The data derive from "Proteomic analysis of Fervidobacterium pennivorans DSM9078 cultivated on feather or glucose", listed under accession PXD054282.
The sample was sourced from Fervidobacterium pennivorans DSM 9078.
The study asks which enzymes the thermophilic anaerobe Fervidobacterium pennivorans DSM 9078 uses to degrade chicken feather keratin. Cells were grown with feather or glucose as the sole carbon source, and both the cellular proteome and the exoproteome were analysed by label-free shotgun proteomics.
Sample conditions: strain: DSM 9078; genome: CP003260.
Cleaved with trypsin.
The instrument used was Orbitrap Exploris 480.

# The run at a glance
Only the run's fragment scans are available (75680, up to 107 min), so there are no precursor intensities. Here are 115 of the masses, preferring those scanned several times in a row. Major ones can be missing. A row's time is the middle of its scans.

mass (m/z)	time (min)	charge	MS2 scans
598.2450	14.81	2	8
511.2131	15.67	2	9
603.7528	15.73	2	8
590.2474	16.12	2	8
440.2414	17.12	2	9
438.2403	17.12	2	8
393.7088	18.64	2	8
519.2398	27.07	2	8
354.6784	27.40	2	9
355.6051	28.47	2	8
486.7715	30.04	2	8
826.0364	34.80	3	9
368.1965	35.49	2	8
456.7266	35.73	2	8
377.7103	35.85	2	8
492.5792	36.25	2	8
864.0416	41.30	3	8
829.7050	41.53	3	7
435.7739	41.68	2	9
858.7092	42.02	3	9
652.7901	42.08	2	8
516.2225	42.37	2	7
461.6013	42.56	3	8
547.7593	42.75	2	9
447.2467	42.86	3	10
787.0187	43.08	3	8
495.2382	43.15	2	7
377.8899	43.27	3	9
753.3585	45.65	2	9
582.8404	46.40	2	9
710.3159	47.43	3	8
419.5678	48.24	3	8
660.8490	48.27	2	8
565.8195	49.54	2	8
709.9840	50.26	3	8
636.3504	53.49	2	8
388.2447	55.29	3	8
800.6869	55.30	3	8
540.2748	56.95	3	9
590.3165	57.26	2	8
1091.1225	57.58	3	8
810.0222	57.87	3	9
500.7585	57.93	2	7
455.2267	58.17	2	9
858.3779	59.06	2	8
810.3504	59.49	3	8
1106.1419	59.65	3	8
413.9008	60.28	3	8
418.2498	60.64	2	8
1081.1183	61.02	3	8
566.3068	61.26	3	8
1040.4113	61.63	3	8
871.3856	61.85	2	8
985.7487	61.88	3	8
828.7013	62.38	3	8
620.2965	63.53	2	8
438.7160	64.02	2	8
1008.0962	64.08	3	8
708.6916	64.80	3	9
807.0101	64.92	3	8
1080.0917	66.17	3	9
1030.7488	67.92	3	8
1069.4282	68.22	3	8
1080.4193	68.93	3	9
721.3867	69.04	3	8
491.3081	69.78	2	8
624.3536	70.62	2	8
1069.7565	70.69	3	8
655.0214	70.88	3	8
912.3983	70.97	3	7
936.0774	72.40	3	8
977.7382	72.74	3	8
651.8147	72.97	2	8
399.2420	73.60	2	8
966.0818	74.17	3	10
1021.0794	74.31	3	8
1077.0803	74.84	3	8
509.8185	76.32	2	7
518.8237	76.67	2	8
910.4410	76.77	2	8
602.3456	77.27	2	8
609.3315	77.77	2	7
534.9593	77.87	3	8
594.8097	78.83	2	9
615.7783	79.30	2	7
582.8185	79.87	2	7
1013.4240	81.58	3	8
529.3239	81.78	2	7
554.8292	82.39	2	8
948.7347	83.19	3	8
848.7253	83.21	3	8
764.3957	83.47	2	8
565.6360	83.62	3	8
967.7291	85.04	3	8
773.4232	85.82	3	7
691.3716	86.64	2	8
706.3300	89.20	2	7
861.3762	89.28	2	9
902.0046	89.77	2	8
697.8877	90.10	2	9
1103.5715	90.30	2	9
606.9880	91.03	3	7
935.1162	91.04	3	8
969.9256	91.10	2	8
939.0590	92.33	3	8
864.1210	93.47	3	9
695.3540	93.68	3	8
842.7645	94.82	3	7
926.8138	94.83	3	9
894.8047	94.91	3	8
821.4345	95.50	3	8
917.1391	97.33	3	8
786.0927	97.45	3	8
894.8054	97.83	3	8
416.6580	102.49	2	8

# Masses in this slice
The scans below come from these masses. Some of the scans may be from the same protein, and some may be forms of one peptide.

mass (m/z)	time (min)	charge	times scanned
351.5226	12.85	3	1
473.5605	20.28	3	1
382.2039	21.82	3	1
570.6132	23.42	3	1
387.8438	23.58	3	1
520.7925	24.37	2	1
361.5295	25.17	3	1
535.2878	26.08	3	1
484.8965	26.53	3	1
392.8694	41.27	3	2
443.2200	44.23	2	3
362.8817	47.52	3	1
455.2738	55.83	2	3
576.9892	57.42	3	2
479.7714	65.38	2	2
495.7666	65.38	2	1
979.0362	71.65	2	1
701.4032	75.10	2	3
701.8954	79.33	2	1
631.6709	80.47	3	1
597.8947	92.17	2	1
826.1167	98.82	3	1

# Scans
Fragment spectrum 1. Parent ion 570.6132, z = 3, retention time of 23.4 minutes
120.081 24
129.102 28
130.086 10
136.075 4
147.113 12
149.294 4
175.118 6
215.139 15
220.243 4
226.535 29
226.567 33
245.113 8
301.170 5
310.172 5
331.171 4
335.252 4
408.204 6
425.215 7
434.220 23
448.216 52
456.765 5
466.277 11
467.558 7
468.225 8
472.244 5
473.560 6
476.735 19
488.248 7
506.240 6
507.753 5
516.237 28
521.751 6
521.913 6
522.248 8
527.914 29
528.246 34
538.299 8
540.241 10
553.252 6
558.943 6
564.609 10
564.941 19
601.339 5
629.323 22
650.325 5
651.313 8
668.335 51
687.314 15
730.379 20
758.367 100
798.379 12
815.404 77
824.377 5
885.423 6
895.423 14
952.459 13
Peptide candidates: {"TREEIEHFSDRYK": "very high"}
Interpreted peaks: 758.367 = b6, 815.404 = y6, 448.216 = b7++, 668.335 = y5, 516.237 = b4, 129.102 = y1-H2O, 120.081 = imm F, 629.323 = b5, 564.941 = parent-NH3+++, 476.735 = y7++, 895.423 = b7, 952.459 = y7, 147.113 = y1, 798.379 = y6-NH3, 466.277 = y3, 564.609 = parent-H2O+++, 130.086 = y1-NH3, 651.313 = y5-NH3, 468.225 = y7-NH3++, 488.248 = a4, 521.751 = b8++, 408.204 = y6++, 650.325 = y5-H2O, 310.172 = y2, 136.075 = imm Y

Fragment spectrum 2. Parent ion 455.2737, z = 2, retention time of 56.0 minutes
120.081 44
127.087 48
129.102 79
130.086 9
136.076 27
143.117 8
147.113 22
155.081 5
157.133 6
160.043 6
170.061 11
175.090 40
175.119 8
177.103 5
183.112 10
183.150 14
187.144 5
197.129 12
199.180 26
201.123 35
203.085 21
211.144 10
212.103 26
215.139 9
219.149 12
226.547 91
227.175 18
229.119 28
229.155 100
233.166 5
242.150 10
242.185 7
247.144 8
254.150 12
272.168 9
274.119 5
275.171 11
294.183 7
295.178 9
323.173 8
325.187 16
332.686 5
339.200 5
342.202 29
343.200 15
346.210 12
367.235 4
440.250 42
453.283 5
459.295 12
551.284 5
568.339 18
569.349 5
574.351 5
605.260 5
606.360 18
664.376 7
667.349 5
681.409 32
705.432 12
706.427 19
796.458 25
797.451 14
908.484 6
Peptide candidates: {"IDLKPNPL": "very high"}
Interpreted peaks: 229.155 = y2, 440.250 = y4, 201.123 = a2, 342.202 = b3, 229.119 = b2, 796.458 = y7, 568.339 = y5, 325.187 = y3-H2O, 343.200 = y3, 275.171 = b5-H2O++, 211.144 = y2-H2O, 664.376 = b6-NH3, 453.283 = int. LKPN, 332.686 = b6-NH3++

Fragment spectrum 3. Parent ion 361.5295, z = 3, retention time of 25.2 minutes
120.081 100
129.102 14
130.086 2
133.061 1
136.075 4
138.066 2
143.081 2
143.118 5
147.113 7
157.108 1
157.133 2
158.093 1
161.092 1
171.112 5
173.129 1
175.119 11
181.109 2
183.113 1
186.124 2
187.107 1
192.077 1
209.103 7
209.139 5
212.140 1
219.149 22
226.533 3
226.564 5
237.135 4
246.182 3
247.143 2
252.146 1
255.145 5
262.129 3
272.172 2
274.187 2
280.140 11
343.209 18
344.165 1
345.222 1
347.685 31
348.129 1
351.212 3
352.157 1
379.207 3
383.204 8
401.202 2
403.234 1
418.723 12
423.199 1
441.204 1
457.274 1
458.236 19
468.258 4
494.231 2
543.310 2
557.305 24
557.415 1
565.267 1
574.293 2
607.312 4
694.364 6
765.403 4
Peptide candidates: {"FVAAHVDAPR": "very high"}
Interpreted peaks: 120.081 = imm F, 347.685 = y6++, 557.305 = y5, 219.149 = a2, 458.236 = y4, 343.209 = y3, 418.723 = y8++, 280.140 = int. AAH, 175.119 = y1, 383.204 = y7++, 209.103 = int. AH, 694.364 = y6, 209.139 = int. HV-CO, 255.145 = y2-NH3, 171.112 = int. VA, 143.118 = int. VA-CO, 765.403 = y7, 468.258 = y9++, 237.135 = int. HV, 379.207 = int. VAAH, 247.143 = b2, 181.109 = int. AH-CO, 272.172 = y2, 143.081 = int. AA, 158.093 = y1-NH3, 423.199 = int. AHVD, 157.108 = y1-H2O

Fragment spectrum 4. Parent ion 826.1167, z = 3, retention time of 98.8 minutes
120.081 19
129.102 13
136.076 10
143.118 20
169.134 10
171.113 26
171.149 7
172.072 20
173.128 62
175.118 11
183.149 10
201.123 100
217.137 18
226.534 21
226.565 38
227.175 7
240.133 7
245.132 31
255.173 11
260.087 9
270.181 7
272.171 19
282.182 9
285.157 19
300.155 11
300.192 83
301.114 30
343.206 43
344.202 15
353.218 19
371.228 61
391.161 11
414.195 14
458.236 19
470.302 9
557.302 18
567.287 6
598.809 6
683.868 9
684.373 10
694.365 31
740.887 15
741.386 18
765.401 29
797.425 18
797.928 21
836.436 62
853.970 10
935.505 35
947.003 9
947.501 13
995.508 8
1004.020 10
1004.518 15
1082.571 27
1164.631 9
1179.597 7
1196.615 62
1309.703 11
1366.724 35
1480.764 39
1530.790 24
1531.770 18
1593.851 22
Compared with scan 3, the neutral mass is about 1393.76 Da heavier. Shared peaks include scan 3's y1, y2, y3, y4, y5, y6 and y7.
Peptide candidates: {"SLVAVNGEILNGINFVAAHVDAPR": "very high"}
Interpreted peaks: 201.123 = b2, 300.192 = b3, 173.128 = a2, 836.436 = y8, 1196.615 = y11, 371.228 = b4, 343.206 = y3, 1480.764 = y14, 935.505 = y9, 1366.724 = y13, 694.365 = y6, 301.114 = int. NGE, 765.401 = y7, 1082.571 = y10, 171.113 = int. VA, 1593.851 = y15, 797.928 = y15++ isotope, 143.118 = int. VA-CO, 172.072 = int. NG, 120.081 = imm F, 353.218 = b4-H2O, 458.236 = y4, 285.157 = int. AVN, 272.171 = y2, 741.386 = y14++ isotope, 557.302 = y5, 797.425 = y15++, 740.887 = y14++, 1004.518 = y19++ isotope, 414.195 = int. NGEI, 947.501 = y18++ isotope, 1309.703 = y12, 300.155 = int. GEI, 175.118 = y1, 853.970 = y16++, 684.373 = y13++ isotope, 1004.020 = y19++, 683.868 = y13++, 470.302 = b5, 282.182 = b3-H2O, 947.003 = y18++, 995.508 = y19-NH3++, 227.175 = int. IL, 270.181 = int. VAV, 1179.597 = y11-NH3, 598.809 = y11++

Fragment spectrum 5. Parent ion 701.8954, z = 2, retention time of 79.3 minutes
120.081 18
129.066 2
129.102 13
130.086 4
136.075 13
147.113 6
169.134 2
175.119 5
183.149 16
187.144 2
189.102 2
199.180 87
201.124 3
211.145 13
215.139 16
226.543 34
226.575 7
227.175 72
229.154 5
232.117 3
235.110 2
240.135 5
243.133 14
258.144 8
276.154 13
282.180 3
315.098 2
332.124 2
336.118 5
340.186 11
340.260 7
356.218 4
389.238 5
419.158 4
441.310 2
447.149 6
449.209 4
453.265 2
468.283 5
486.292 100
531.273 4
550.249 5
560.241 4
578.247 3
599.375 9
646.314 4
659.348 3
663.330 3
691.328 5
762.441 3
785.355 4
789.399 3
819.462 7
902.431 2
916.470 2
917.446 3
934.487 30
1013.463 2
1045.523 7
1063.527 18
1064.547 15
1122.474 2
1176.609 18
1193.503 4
Peptide candidates: {"ILLEN(deam)GYIPIEK": "low", "ILLEN(deam)GYIPLEK": "low"}
Interpreted peaks (first sequence): 486.292 = y4, 199.180 = a2, 227.175 = b2, 934.487 = y8, 1063.527 = y9, 1176.609 = y10, 215.139 = int. LE-CO, 183.149 = int. IP-CO, 243.133 = int. LE, 136.075 = imm Y, 276.154 = y2, 129.102 = y1-H2O, 211.145 = int. IP, 340.186 = int. PIE, 599.375 = y5, 258.144 = y2-H2O, 819.462 = y7, 340.260 = b3, 1045.523 = y9-H2O, 147.113 = y1, 468.283 = y4-H2O, 336.118 = int. N(deam)GY, 389.238 = y3, 130.086 = y1-NH3, 356.218 = int. LLE, 762.441 = y6, 916.470 = y8-H2O

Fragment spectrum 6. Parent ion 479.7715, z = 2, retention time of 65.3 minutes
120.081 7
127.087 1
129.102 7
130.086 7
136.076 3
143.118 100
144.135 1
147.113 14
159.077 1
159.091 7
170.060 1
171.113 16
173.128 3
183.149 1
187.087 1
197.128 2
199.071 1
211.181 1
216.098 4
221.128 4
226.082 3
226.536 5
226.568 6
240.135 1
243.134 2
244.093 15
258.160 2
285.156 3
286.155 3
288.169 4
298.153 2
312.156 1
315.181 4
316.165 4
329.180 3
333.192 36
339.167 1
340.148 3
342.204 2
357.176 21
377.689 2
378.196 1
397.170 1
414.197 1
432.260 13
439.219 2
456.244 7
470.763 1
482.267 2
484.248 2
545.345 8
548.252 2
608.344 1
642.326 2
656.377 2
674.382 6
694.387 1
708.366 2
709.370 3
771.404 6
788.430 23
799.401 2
Peptide candidates: {"GLNELVWK": "very high"}
Interpreted peaks: 143.118 = a2, 333.192 = y2, 788.430 = y6, 357.176 = int. LNE, 171.113 = b2, 244.093 = int. NE, 147.113 = y1, 432.260 = y3, 545.345 = y4, 159.091 = imm W, 130.086 = y1-NH3, 456.244 = int. NELV, 129.102 = y1-H2O, 771.404 = y6-NH3, 674.382 = y5, 315.181 = y2-H2O, 316.165 = y2-NH3, 216.098 = int. NE-CO, 286.155 = int. VW, 329.180 = y5-NH3++, 226.082 = int. NE-H2O, 285.156 = b3, 243.134 = int. EL, 656.377 = y5-H2O, 258.160 = int. VW-CO, 342.204 = int. ELV, 414.197 = b4, 608.344 = b6-H2O, 339.167 = int. LNE-H2O, 470.763 = parent-H2O++, 397.170 = b4-NH3

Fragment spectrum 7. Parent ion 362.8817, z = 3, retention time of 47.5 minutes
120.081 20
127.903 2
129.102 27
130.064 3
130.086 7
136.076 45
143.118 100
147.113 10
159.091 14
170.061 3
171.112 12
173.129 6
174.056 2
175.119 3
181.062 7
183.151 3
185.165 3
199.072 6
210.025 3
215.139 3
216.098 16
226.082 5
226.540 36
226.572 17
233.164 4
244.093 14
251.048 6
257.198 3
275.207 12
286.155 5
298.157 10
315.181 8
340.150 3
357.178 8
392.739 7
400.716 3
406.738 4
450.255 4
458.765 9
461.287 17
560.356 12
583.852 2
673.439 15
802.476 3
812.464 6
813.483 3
Against scan 6, the neutral mass is about 128.09 Da heavier. Recurring here: scan 6's b2 and y1. Shifted by that mass: that scan's y2 to 461.287 (y3 here), y3 to 560.356 (y4 here), y4 to 673.439 (y5 here), y5 to 802.476 (y6 here).
Peptide candidates: {"GLNELVWKK": "very high"}
Interpreted peaks: 143.118 = a2, 129.102 = y1-H2O, 461.287 = y3, 216.098 = int. NE-CO, 673.439 = y5, 244.093 = int. NE, 159.091 = imm W, 171.112 = b2, 275.207 = y2, 560.356 = y4, 147.113 = y1, 458.765 = y7++, 357.178 = int. LNE, 315.181 = int. WK, 392.739 = y6-H2O++, 130.086 = y1-NH3, 286.155 = int. VW, 226.082 = int. NE-H2O, 450.255 = y7-NH3++, 802.476 = y6, 257.198 = y2-H2O

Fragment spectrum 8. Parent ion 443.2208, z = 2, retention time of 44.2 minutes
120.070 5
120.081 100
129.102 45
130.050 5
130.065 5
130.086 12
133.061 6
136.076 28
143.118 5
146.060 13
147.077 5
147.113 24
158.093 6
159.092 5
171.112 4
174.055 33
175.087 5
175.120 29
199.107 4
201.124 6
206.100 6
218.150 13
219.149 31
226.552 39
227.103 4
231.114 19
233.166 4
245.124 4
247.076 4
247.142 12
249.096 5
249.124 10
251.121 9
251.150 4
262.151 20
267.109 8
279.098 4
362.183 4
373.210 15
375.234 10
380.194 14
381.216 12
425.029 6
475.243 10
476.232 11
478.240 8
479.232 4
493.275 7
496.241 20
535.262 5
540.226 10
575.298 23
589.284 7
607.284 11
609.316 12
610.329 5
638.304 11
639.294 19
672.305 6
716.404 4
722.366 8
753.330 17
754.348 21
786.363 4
Peptide candidates: {"EFIDYAK": "very high"}
Interpreted peaks: 120.081 = imm F, 129.102 = y1-H2O, 136.076 = imm Y, 147.113 = y1, 496.241 = y4, 218.150 = y2, 609.316 = y5, 130.086 = y1-NH3, 381.216 = y3, 249.124 = a2, 201.124 = y2-NH3
Likely interfering peptide: EHLIFTTDPEK [z=3] - 267.109 = b2, 373.210 = y3, 380.194 = b3, 493.275 = b4, 589.284 = y5

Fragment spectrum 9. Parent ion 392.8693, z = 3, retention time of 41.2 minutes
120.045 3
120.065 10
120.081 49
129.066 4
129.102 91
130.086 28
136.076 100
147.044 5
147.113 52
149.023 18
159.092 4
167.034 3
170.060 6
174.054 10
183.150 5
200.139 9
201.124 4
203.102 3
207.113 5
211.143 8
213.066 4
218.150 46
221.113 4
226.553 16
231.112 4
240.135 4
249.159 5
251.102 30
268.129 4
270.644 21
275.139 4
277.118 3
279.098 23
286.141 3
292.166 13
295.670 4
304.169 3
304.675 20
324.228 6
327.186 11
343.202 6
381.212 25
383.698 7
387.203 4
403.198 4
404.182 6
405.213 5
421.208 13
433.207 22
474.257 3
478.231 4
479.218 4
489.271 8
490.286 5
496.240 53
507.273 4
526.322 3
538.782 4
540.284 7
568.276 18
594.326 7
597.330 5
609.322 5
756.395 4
Against scan 8, this peptide measures about 291.16 Da heavier. Shared peaks include that scan's y1, y2, y3, y4 and y5.
Peptide candidates: {"YKEFIDYAK": "very high"}
Interpreted peaks: 136.076 = imm Y, 129.102 = y1-H2O, 496.240 = y4, 147.113 = y1, 120.081 = imm F, 218.150 = y2, 251.102 = int. DY-CO, 130.086 = y1-NH3, 381.212 = y3, 279.098 = int. DY, 568.276 = b4, 421.208 = b3, 292.166 = b2, 200.139 = y2-H2O, 540.284 = a4, 404.182 = b3-NH3, 405.213 = int. KEF, 609.322 = y5, 403.198 = b3-H2O, 478.231 = y4-H2O, 275.139 = b2-NH3, 479.218 = y4-NH3, 507.273 = y8++, 756.395 = y6, 201.124 = y2-NH3, 387.203 = int. KEF-H2O, 277.118 = int. EF

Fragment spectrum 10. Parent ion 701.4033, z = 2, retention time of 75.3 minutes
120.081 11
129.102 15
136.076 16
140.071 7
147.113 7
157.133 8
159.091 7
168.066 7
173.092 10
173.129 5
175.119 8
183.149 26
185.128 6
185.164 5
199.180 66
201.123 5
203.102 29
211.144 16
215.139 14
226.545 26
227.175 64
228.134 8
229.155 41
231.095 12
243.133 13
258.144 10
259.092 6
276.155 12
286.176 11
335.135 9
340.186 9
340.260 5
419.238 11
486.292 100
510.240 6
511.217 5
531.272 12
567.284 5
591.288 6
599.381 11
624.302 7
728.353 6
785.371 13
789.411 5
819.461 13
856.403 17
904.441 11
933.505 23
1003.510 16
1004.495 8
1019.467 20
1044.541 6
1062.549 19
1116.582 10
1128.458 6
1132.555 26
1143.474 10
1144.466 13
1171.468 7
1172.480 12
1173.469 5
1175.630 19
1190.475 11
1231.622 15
Peptide candidates: {"ILLENGYIPIEK": "low", "ILLENGYIPLEK": "low"}
Interpreted peaks (first sequence): 486.292 = y4, 199.180 = a2, 227.175 = b2, 933.505 = y8, 1062.549 = y9, 1175.630 = y10, 136.076 = imm Y, 129.102 = y1-H2O, 819.461 = y7, 276.155 = y2, 599.381 = y5, 258.144 = y2-H2O, 335.135 = int. NGY, 340.186 = int. PIE, 147.113 = y1, 1044.541 = y9-H2O, 340.260 = b3
Likely interfering peptide: TEQGDLNLVLYAGHGDFPR [z=3] - 175.119 = y1, 231.095 = b2, 419.238 = y3, 591.288 = y5, 785.371 = y7, 856.403 = y8, 1019.467 = y9, 1132.555 = y10, 1231.622 = y11

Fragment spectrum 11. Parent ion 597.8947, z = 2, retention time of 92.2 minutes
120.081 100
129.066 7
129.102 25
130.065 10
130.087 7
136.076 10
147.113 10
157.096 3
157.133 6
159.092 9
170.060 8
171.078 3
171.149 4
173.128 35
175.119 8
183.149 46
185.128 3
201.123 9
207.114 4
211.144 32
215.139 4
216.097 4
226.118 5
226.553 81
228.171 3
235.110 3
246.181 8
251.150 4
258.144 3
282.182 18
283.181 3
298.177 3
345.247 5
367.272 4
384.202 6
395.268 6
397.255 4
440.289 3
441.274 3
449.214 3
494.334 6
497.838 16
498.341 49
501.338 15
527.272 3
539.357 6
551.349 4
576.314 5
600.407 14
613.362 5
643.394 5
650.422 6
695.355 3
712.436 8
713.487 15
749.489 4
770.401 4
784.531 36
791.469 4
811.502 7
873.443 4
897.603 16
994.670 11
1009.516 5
Peptide candidates: {"SLPLALVGVVVK": "very high"}
Interpreted peaks: 784.531 = y8, 173.128 = a2, 129.102 = y1-H2O, 282.182 = int. PLA, 897.603 = y9, 497.838 = y10++, 713.487 = y7, 501.338 = y5, 600.407 = y6, 994.670 = y10, 147.113 = y1, 201.123 = b2, 246.181 = y2, 130.087 = y1-NH3, 395.268 = int. LPLA, 494.334 = int. PLALV, 345.247 = y3, 228.171 = y2-H2O, 298.177 = b3

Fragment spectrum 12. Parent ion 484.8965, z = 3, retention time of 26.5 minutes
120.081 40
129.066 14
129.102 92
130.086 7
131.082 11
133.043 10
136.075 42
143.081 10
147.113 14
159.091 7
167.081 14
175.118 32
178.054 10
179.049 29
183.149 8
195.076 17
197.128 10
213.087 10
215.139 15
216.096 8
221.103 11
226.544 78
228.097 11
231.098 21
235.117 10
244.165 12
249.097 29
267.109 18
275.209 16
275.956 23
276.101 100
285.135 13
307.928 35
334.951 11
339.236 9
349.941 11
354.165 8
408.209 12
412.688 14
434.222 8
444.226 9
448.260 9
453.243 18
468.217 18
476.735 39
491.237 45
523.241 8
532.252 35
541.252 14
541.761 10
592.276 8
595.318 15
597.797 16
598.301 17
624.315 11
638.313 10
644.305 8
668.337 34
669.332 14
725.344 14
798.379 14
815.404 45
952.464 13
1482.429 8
Relative to scan 1, the neutral mass is about 257.15 Da lighter. Shared peaks include that scan's y1, y5, y6, y6++, y7 and y7++.
Peptide candidates: {"EEIEHFSDRYK": "very high"}
Interpreted peaks: 129.102 = y1-H2O, 815.404 = y6, 136.075 = imm Y, 120.081 = imm F, 476.735 = y7++, 532.252 = y8-H2O++, 668.337 = y5, 231.098 = a2, 468.217 = y7-NH3++, 598.301 = y9++ isotope, 597.797 = y9++, 541.252 = y8++, 798.379 = y6-NH3, 147.113 = y1, 952.464 = y7, 408.209 = y6++, 354.165 = b3-H2O, 130.086 = y1-NH3

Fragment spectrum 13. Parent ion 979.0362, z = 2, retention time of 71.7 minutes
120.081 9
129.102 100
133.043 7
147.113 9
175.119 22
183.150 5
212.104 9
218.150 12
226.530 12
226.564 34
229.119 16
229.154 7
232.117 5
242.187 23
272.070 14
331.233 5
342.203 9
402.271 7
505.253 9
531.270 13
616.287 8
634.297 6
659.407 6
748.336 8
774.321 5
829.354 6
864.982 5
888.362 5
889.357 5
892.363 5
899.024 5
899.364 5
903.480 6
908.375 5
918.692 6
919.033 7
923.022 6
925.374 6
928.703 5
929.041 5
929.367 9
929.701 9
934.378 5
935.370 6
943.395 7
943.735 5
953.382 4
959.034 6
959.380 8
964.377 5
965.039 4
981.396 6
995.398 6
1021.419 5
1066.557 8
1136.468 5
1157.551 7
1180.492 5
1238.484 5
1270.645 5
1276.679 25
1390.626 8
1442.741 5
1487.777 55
Against scan 2, this peptide measures about 1047.53 Da heavier. The peaks in common include that scan's b2 and b3. Moved by the same mass: that scan's y2 to 1276.679 (y12 here), y4 to 1487.777 (y14 here).
Peptide candidates: {"IDLKPNPLYEDSGIALAK": "very high"}
Interpreted peaks: 129.102 = y1-H2O, 1487.777 = y14, 1276.679 = y12, 229.119 = b2, 218.150 = y2, 147.113 = y1, 342.203 = b3, 402.271 = y4, 659.407 = y7, 903.480 = y9, 331.233 = y3, 864.982 = y16++

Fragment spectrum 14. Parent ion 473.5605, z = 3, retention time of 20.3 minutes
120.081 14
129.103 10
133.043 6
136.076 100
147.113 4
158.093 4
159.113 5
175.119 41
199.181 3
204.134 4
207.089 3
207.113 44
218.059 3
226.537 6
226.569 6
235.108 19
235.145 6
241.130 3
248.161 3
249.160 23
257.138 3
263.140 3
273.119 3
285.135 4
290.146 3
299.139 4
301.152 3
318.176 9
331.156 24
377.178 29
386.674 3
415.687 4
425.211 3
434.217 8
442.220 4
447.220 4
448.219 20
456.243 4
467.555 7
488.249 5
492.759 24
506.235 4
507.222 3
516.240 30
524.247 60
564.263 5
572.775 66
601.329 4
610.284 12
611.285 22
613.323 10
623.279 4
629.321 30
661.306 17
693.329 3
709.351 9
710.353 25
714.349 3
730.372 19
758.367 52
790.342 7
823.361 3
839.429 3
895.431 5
Against scan 1, the neutral mass is about 291.16 Da lighter. The peaks in common include that scan's b4, b5, b6, b7 and b7++. Shifted by that mass, divided by the ion's charge: that scan's y3 to 175.119 (y1 here), y5 to 377.178 (y3 here), y6 to 524.247 (y4 here), y7 to 661.306 (y5 here), y7++ to 331.156 (y5++ here).
Peptide candidates: {"TREEIEHFSDR": "very high"}
Interpreted peaks: 524.247 = y4, 758.367 = b6, 175.119 = y1, 629.321 = b5, 516.240 = b4, 377.178 = y3, 331.156 = y5++, 448.219 = b7++, 730.372 = a6, 661.306 = y5, 120.081 = imm F, 467.555 = parent-H2O+++, 790.342 = y6, 895.431 = b7, 488.249 = a4, 158.093 = y1-NH3, 601.329 = a5, 506.235 = y4-H2O, 285.135 = int. HF, 241.130 = b2-NH3, 290.146 = y2, 273.119 = y2-NH3, 257.138 = int. HF-CO, 386.674 = y6-H2O++, 507.222 = y4-NH3
Likely interfering peptide: AYVYENGK [z=2] - 147.113 = y1, 204.134 = y2, 235.108 = b2, 318.176 = y3, 447.220 = y4, 610.284 = y5, 709.351 = y6

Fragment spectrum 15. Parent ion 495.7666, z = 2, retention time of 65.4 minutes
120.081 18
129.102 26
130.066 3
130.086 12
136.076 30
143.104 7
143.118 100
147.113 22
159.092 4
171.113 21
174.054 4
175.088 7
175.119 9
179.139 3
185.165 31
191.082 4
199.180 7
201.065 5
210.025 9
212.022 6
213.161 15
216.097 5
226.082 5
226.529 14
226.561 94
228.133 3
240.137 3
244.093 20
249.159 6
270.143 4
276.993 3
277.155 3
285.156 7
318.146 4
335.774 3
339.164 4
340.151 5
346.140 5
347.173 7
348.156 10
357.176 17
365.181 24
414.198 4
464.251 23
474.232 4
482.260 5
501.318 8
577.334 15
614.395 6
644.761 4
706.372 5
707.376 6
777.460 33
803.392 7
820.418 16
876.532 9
Relative to scan 6, the neutral mass is about 31.99 Da heavier. Recurring here: scan 6's b2, b3, b4 and y1. Moved by the same mass: scan 6's y2 to 365.181, y3 to 464.251, y4 to 577.334, y5 to 706.372, y6 to 820.418.
Peptide candidates: {"GLNELVW(diox)K": "high"}
Interpreted peaks: 143.118 = a2, 129.102 = y1-H2O, 365.181 = y2, 464.251 = y3, 147.113 = y1, 171.113 = b2, 357.176 = int. LNE, 820.418 = y6, 577.334 = y4, 130.086 = y1-NH3, 348.156 = y2-NH3, 347.173 = y2-H2O, 803.392 = y6-NH3, 285.156 = b3, 706.372 = y5, 414.198 = b4, 339.164 = int. LNE-H2O, 159.092 = imm W

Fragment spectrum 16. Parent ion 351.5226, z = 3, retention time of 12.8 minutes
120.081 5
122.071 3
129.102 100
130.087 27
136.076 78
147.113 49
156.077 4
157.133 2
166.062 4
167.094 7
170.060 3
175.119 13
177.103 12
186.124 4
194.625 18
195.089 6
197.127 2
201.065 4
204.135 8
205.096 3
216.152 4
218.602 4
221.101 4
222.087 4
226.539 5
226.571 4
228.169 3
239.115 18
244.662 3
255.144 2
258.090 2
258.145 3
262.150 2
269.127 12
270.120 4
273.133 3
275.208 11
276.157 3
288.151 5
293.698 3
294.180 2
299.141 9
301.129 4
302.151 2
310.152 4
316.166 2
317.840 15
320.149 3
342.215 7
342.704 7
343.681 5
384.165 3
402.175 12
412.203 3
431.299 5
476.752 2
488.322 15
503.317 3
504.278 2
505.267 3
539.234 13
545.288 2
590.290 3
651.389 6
Peptide candidates: {"THYYGGVKK": "very high"}
Interpreted peaks: 129.102 = y1-H2O, 136.076 = imm Y, 147.113 = y1, 130.087 = y1-NH3, 239.115 = b2, 317.840 = y8+++, 488.322 = y5, 402.175 = b3, 275.208 = y2, 342.215 = int. GGVK, 651.389 = y6, 431.299 = y4, 301.129 = int. HY, 216.152 = y4++, 221.101 = b2-H2O, 244.662 = y5++, 273.133 = int. HY-CO, 228.169 = int. VK, 384.165 = b3-H2O

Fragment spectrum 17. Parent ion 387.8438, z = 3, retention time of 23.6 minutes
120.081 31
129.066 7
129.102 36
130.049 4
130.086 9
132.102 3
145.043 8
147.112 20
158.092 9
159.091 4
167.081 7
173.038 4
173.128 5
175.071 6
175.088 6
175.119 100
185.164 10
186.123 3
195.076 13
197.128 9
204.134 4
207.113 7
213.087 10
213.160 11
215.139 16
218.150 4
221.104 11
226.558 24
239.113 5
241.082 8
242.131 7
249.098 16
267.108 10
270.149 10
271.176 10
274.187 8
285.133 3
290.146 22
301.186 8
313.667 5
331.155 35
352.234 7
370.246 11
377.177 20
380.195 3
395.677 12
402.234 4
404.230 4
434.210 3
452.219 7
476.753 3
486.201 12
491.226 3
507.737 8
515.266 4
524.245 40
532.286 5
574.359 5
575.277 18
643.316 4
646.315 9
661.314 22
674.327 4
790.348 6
Relative to scan 14, this peptide measures about 257.15 Da lighter. The peaks in common include that scan's y1, y2, y3, y4, y5++ and y6.
Peptide candidates: {"EEIEHFSDR": "very high"}
Interpreted peaks: 175.119 = y1, 524.245 = y4, 331.155 = y5++, 120.081 = imm F, 290.146 = y2, 377.177 = y3, 249.098 = int. EH-H2O, 395.677 = y6++, 267.108 = int. EH, 158.092 = y1-NH3, 241.082 = b2-H2O, 507.737 = y8-H2O++, 452.219 = y7++, 790.348 = y6, 239.113 = int. EH-CO, 380.195 = int. IEH, 285.133 = int. HF

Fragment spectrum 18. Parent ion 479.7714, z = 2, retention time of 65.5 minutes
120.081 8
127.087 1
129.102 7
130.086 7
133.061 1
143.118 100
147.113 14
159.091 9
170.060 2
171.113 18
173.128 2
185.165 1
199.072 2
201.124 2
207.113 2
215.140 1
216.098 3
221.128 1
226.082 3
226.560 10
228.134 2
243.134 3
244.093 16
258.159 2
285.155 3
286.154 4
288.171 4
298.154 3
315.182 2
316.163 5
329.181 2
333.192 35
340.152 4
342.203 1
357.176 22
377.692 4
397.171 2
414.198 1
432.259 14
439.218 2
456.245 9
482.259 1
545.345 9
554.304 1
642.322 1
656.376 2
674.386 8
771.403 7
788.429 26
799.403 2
Same precursor as scan 6 and at about the same time. Shared peaks include that scan's b3, b4, y1, y2, y3, y4, y5 and y6.
Peptide candidates: {"GLNELVWK": "very high"}
Interpreted peaks: 143.118 = a2, 333.192 = y2, 788.429 = y6, 357.176 = int. LNE, 171.113 = b2, 244.093 = int. NE, 147.113 = y1, 432.259 = y3, 545.345 = y4, 159.091 = imm W, 456.245 = int. NELV, 674.386 = y5, 771.403 = y6-NH3, 129.102 = y1-H2O, 130.086 = y1-NH3, 316.163 = y2-NH3, 286.154 = int. VW, 216.098 = int. NE-CO, 285.155 = b3, 226.082 = int. NE-H2O, 243.134 = int. EL, 315.182 = y2-H2O, 329.181 = y5-NH3++, 656.376 = y5-H2O, 258.159 = int. VW-CO, 228.134 = int. LN, 397.171 = b4-NH3, 342.203 = int. ELV, 414.198 = b4, 215.140 = int. EL-CO

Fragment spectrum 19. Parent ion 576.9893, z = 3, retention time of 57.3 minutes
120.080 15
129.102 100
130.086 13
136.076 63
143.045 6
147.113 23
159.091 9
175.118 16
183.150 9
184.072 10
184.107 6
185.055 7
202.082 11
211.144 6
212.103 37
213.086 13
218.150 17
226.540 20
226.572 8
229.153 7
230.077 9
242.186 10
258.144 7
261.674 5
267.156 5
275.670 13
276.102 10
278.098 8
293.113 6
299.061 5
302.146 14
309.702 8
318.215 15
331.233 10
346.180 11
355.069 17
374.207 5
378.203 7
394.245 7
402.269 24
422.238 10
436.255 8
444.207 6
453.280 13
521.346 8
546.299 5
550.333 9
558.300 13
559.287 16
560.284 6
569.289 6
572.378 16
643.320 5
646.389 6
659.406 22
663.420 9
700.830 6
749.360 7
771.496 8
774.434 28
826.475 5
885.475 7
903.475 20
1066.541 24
Against scan 13, the neutral mass is about 228.11 Da lighter. The peaks in common include that scan's y1, y2, y3, y4, y7 and y9.
Peptide candidates: {"LKPNPLYEDSGIALAK": "very high"}
Interpreted peaks: 129.102 = y1-H2O, 136.076 = imm Y, 212.103 = int. PN, 774.434 = y8, 402.269 = y4, 1066.541 = y10, 147.113 = y1, 659.406 = y7, 903.475 = y9, 218.150 = y2, 572.378 = y6, 275.670 = b5++, 453.280 = b4, 130.086 = y1-NH3, 242.186 = b2, 331.233 = y3, 422.238 = int. PNPL, 663.420 = b6, 183.150 = int. PL-CO, 550.333 = b5, 436.255 = b4-NH3, 258.144 = int. SGI, 885.475 = y9-H2O, 293.113 = int. YE, 211.144 = int. PL, 646.389 = b6-NH3, 184.107 = int. PN-CO, 826.475 = b7, 374.207 = int. PLY, 267.156 = b5-NH3++

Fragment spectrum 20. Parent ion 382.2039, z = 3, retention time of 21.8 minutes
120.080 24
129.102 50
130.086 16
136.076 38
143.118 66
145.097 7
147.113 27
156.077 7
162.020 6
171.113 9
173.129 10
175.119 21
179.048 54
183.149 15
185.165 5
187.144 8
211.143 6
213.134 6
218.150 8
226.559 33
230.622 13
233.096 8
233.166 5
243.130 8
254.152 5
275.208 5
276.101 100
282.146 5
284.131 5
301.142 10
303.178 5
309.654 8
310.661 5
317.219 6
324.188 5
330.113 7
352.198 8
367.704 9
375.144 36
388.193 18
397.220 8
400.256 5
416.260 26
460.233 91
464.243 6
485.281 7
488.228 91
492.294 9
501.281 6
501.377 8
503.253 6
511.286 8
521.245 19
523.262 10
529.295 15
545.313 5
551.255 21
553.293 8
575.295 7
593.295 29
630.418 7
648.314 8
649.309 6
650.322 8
Peptide candidates: unknown

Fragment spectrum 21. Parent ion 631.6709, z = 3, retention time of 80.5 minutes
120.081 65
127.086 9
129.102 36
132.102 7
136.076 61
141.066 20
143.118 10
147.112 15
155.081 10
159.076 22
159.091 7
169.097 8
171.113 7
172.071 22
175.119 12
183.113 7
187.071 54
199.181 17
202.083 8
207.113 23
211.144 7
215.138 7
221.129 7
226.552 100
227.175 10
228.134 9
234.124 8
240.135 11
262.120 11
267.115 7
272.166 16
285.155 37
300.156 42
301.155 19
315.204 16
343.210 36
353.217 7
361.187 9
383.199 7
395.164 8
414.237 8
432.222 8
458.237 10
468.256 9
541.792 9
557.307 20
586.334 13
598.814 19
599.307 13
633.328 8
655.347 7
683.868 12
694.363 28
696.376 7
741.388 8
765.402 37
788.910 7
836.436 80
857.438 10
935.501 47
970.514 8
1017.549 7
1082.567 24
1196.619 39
Relative to scan 4, this peptide measures about 583.34 Da lighter. The peaks in common include that scan's y6, y7, y8, y9, y10, y11, y11++ and y13++. Moved by the same mass, divided by the ion's charge: scan 4's y18++ to 655.347 (y12++ here).
Peptide candidates: {"GEILNGINFVAAHVDAPR": "very high"}
Interpreted peaks: 836.436 = y8, 120.081 = imm F, 187.071 = b2, 935.501 = y9, 300.156 = b3, 1196.619 = y11, 765.402 = y7, 285.155 = int. LNG, 343.210 = y3, 694.363 = y6, 1082.567 = y10, 172.071 = int. NG, 159.076 = a2, 557.307 = y5, 598.814 = y11++, 199.181 = int. IL-CO, 683.868 = y13++, 175.119 = y1, 262.120 = int. NF, 458.237 = y4, 227.175 = int. IL, 143.118 = int. GI-CO, 361.187 = int. NFV, 468.256 = y9++, 541.792 = y10++, 228.134 = int. LN, 432.222 = int. GINF, 234.124 = int. NF-CO, 169.097 = int. AP, 171.113 = int. GI, 383.199 = y7++, 788.910 = y15-NH3++, 655.347 = y12++

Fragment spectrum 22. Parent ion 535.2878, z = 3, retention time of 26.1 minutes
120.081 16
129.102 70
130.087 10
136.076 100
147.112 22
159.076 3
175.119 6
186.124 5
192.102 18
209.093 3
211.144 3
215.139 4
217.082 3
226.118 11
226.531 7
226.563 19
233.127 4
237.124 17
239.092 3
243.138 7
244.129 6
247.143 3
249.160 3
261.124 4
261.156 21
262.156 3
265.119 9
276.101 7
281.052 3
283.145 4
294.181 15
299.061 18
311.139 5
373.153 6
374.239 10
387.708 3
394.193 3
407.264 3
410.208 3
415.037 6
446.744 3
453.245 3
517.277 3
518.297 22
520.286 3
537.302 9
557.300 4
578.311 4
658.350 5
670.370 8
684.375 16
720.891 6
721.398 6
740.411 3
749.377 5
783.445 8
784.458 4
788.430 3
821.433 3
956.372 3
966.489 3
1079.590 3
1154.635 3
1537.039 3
Peptide candidates: {"YTGKENKVFYINK": "very high"}
Interpreted peaks: 136.076 = imm Y, 129.102 = y1-H2O, 147.112 = y1, 261.156 = y2, 237.124 = a2, 684.375 = y5, 120.081 = imm F, 130.087 = y1-NH3, 374.239 = y3, 537.302 = y4, 265.119 = b2, 783.445 = y6, 670.370 = y11++, 721.398 = y12++ isotope, 244.129 = y2-NH3, 720.891 = y12++, 186.124 = int. GK, 311.139 = int. FY, 283.145 = int. FY-CO, 1154.635 = y9, 247.143 = int. VF, 520.286 = y4-NH3, 410.208 = int. VFY, 159.076 = int. TG

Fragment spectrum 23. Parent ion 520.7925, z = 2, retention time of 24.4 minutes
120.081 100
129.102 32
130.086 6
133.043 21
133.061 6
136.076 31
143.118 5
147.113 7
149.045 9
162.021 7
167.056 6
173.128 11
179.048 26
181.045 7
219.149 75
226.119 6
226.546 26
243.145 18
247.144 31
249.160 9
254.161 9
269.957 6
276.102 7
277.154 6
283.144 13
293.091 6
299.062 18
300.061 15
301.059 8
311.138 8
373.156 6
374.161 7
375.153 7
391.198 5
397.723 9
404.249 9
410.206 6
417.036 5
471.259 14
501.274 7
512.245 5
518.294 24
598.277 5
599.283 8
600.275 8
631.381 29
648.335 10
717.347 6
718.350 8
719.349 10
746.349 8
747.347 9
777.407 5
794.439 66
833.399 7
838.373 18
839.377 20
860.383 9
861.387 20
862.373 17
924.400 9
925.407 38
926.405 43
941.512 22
Peptide candidates: {"VFYINKEK": "very high"}
Interpreted peaks: 120.081 = imm F, 219.149 = a2, 794.439 = y6, 129.102 = y1-H2O, 247.144 = b2, 136.076 = imm Y, 631.381 = y5, 518.294 = y4, 941.512 = y7, 243.145 = int. NK, 471.259 = y7++, 283.144 = int. FY-CO, 404.249 = y3, 249.160 = int. YI-CO, 397.723 = y6++, 311.138 = int. FY, 147.113 = y1, 130.086 = y1-NH3, 277.154 = int. YI, 410.206 = b3, 391.198 = int. YIN, 777.407 = y6-NH3

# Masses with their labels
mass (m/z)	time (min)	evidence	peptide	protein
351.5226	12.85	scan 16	THYYGGVKK	M18 family aminopeptidase (H9UBK6)
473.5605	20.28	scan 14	TREEIEHFSDR	M18 family aminopeptidase (H9UBK6)
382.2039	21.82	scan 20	unassigned	-
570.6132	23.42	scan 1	TREEIEHFSDRYK	M18 family aminopeptidase (H9UBK6)
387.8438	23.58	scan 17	EEIEHFSDR	M18 family aminopeptidase (H9UBK6)
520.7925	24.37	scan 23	VFYINKEK	M18 family aminopeptidase (H9UBK6)
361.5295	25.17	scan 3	FVAAHVDAPR	M18 family aminopeptidase (H9UBK6)
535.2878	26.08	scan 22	YTGKENKVFYINK	M18 family aminopeptidase (H9UBK6)
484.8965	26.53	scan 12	EEIEHFSDRYK	M18 family aminopeptidase (H9UBK6)
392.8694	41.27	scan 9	YKEFIDYAK	M18 family aminopeptidase (H9UBK6)
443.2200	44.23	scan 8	EFIDYAK	M18 family aminopeptidase (H9UBK6)
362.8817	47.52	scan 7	GLNELVWKK	M18 family aminopeptidase (H9UBK6)
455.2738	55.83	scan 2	IDLKPNPL	M18 family aminopeptidase (H9UBK6)
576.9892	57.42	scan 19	LKPNPLYEDSGIALAK	M18 family aminopeptidase (H9UBK6)
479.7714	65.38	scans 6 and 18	GLNELVWK	M18 family aminopeptidase (H9UBK6)
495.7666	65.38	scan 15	GLNELVW(diox)K	M18 family aminopeptidase (H9UBK6)
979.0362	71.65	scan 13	IDLKPNPLYEDSGIALAK	M18 family aminopeptidase (H9UBK6)
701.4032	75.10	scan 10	ILLENGYIPIEK (I or L uncertain)	M18 family aminopeptidase (H9UBK6)
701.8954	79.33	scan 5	ILLEN(deam)GYIPIEK (I or L uncertain)	M18 family aminopeptidase (H9UBK6)
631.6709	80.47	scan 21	GEILNGINFVAAHVDAPR	M18 family aminopeptidase (H9UBK6)
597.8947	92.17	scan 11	SLPLALVGVVVK	M18 family aminopeptidase (H9UBK6)
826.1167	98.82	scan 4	SLVAVNGEILNGINFVAAHVDAPR	M18 family aminopeptidase (H9UBK6)

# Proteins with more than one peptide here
- Scans 1, 2, 3, 4, 5, 6, 7, 8, 9, 10, 11, 12, 13, 14, 15, 16, 17, 18, 19, 21, 22 and 23: 19 peptides of M18 family aminopeptidase (Ferpe_0782, H9UBK6). These scans cover residues 2-10, 12-31, 43-120 and 125-136 of its 447 residues.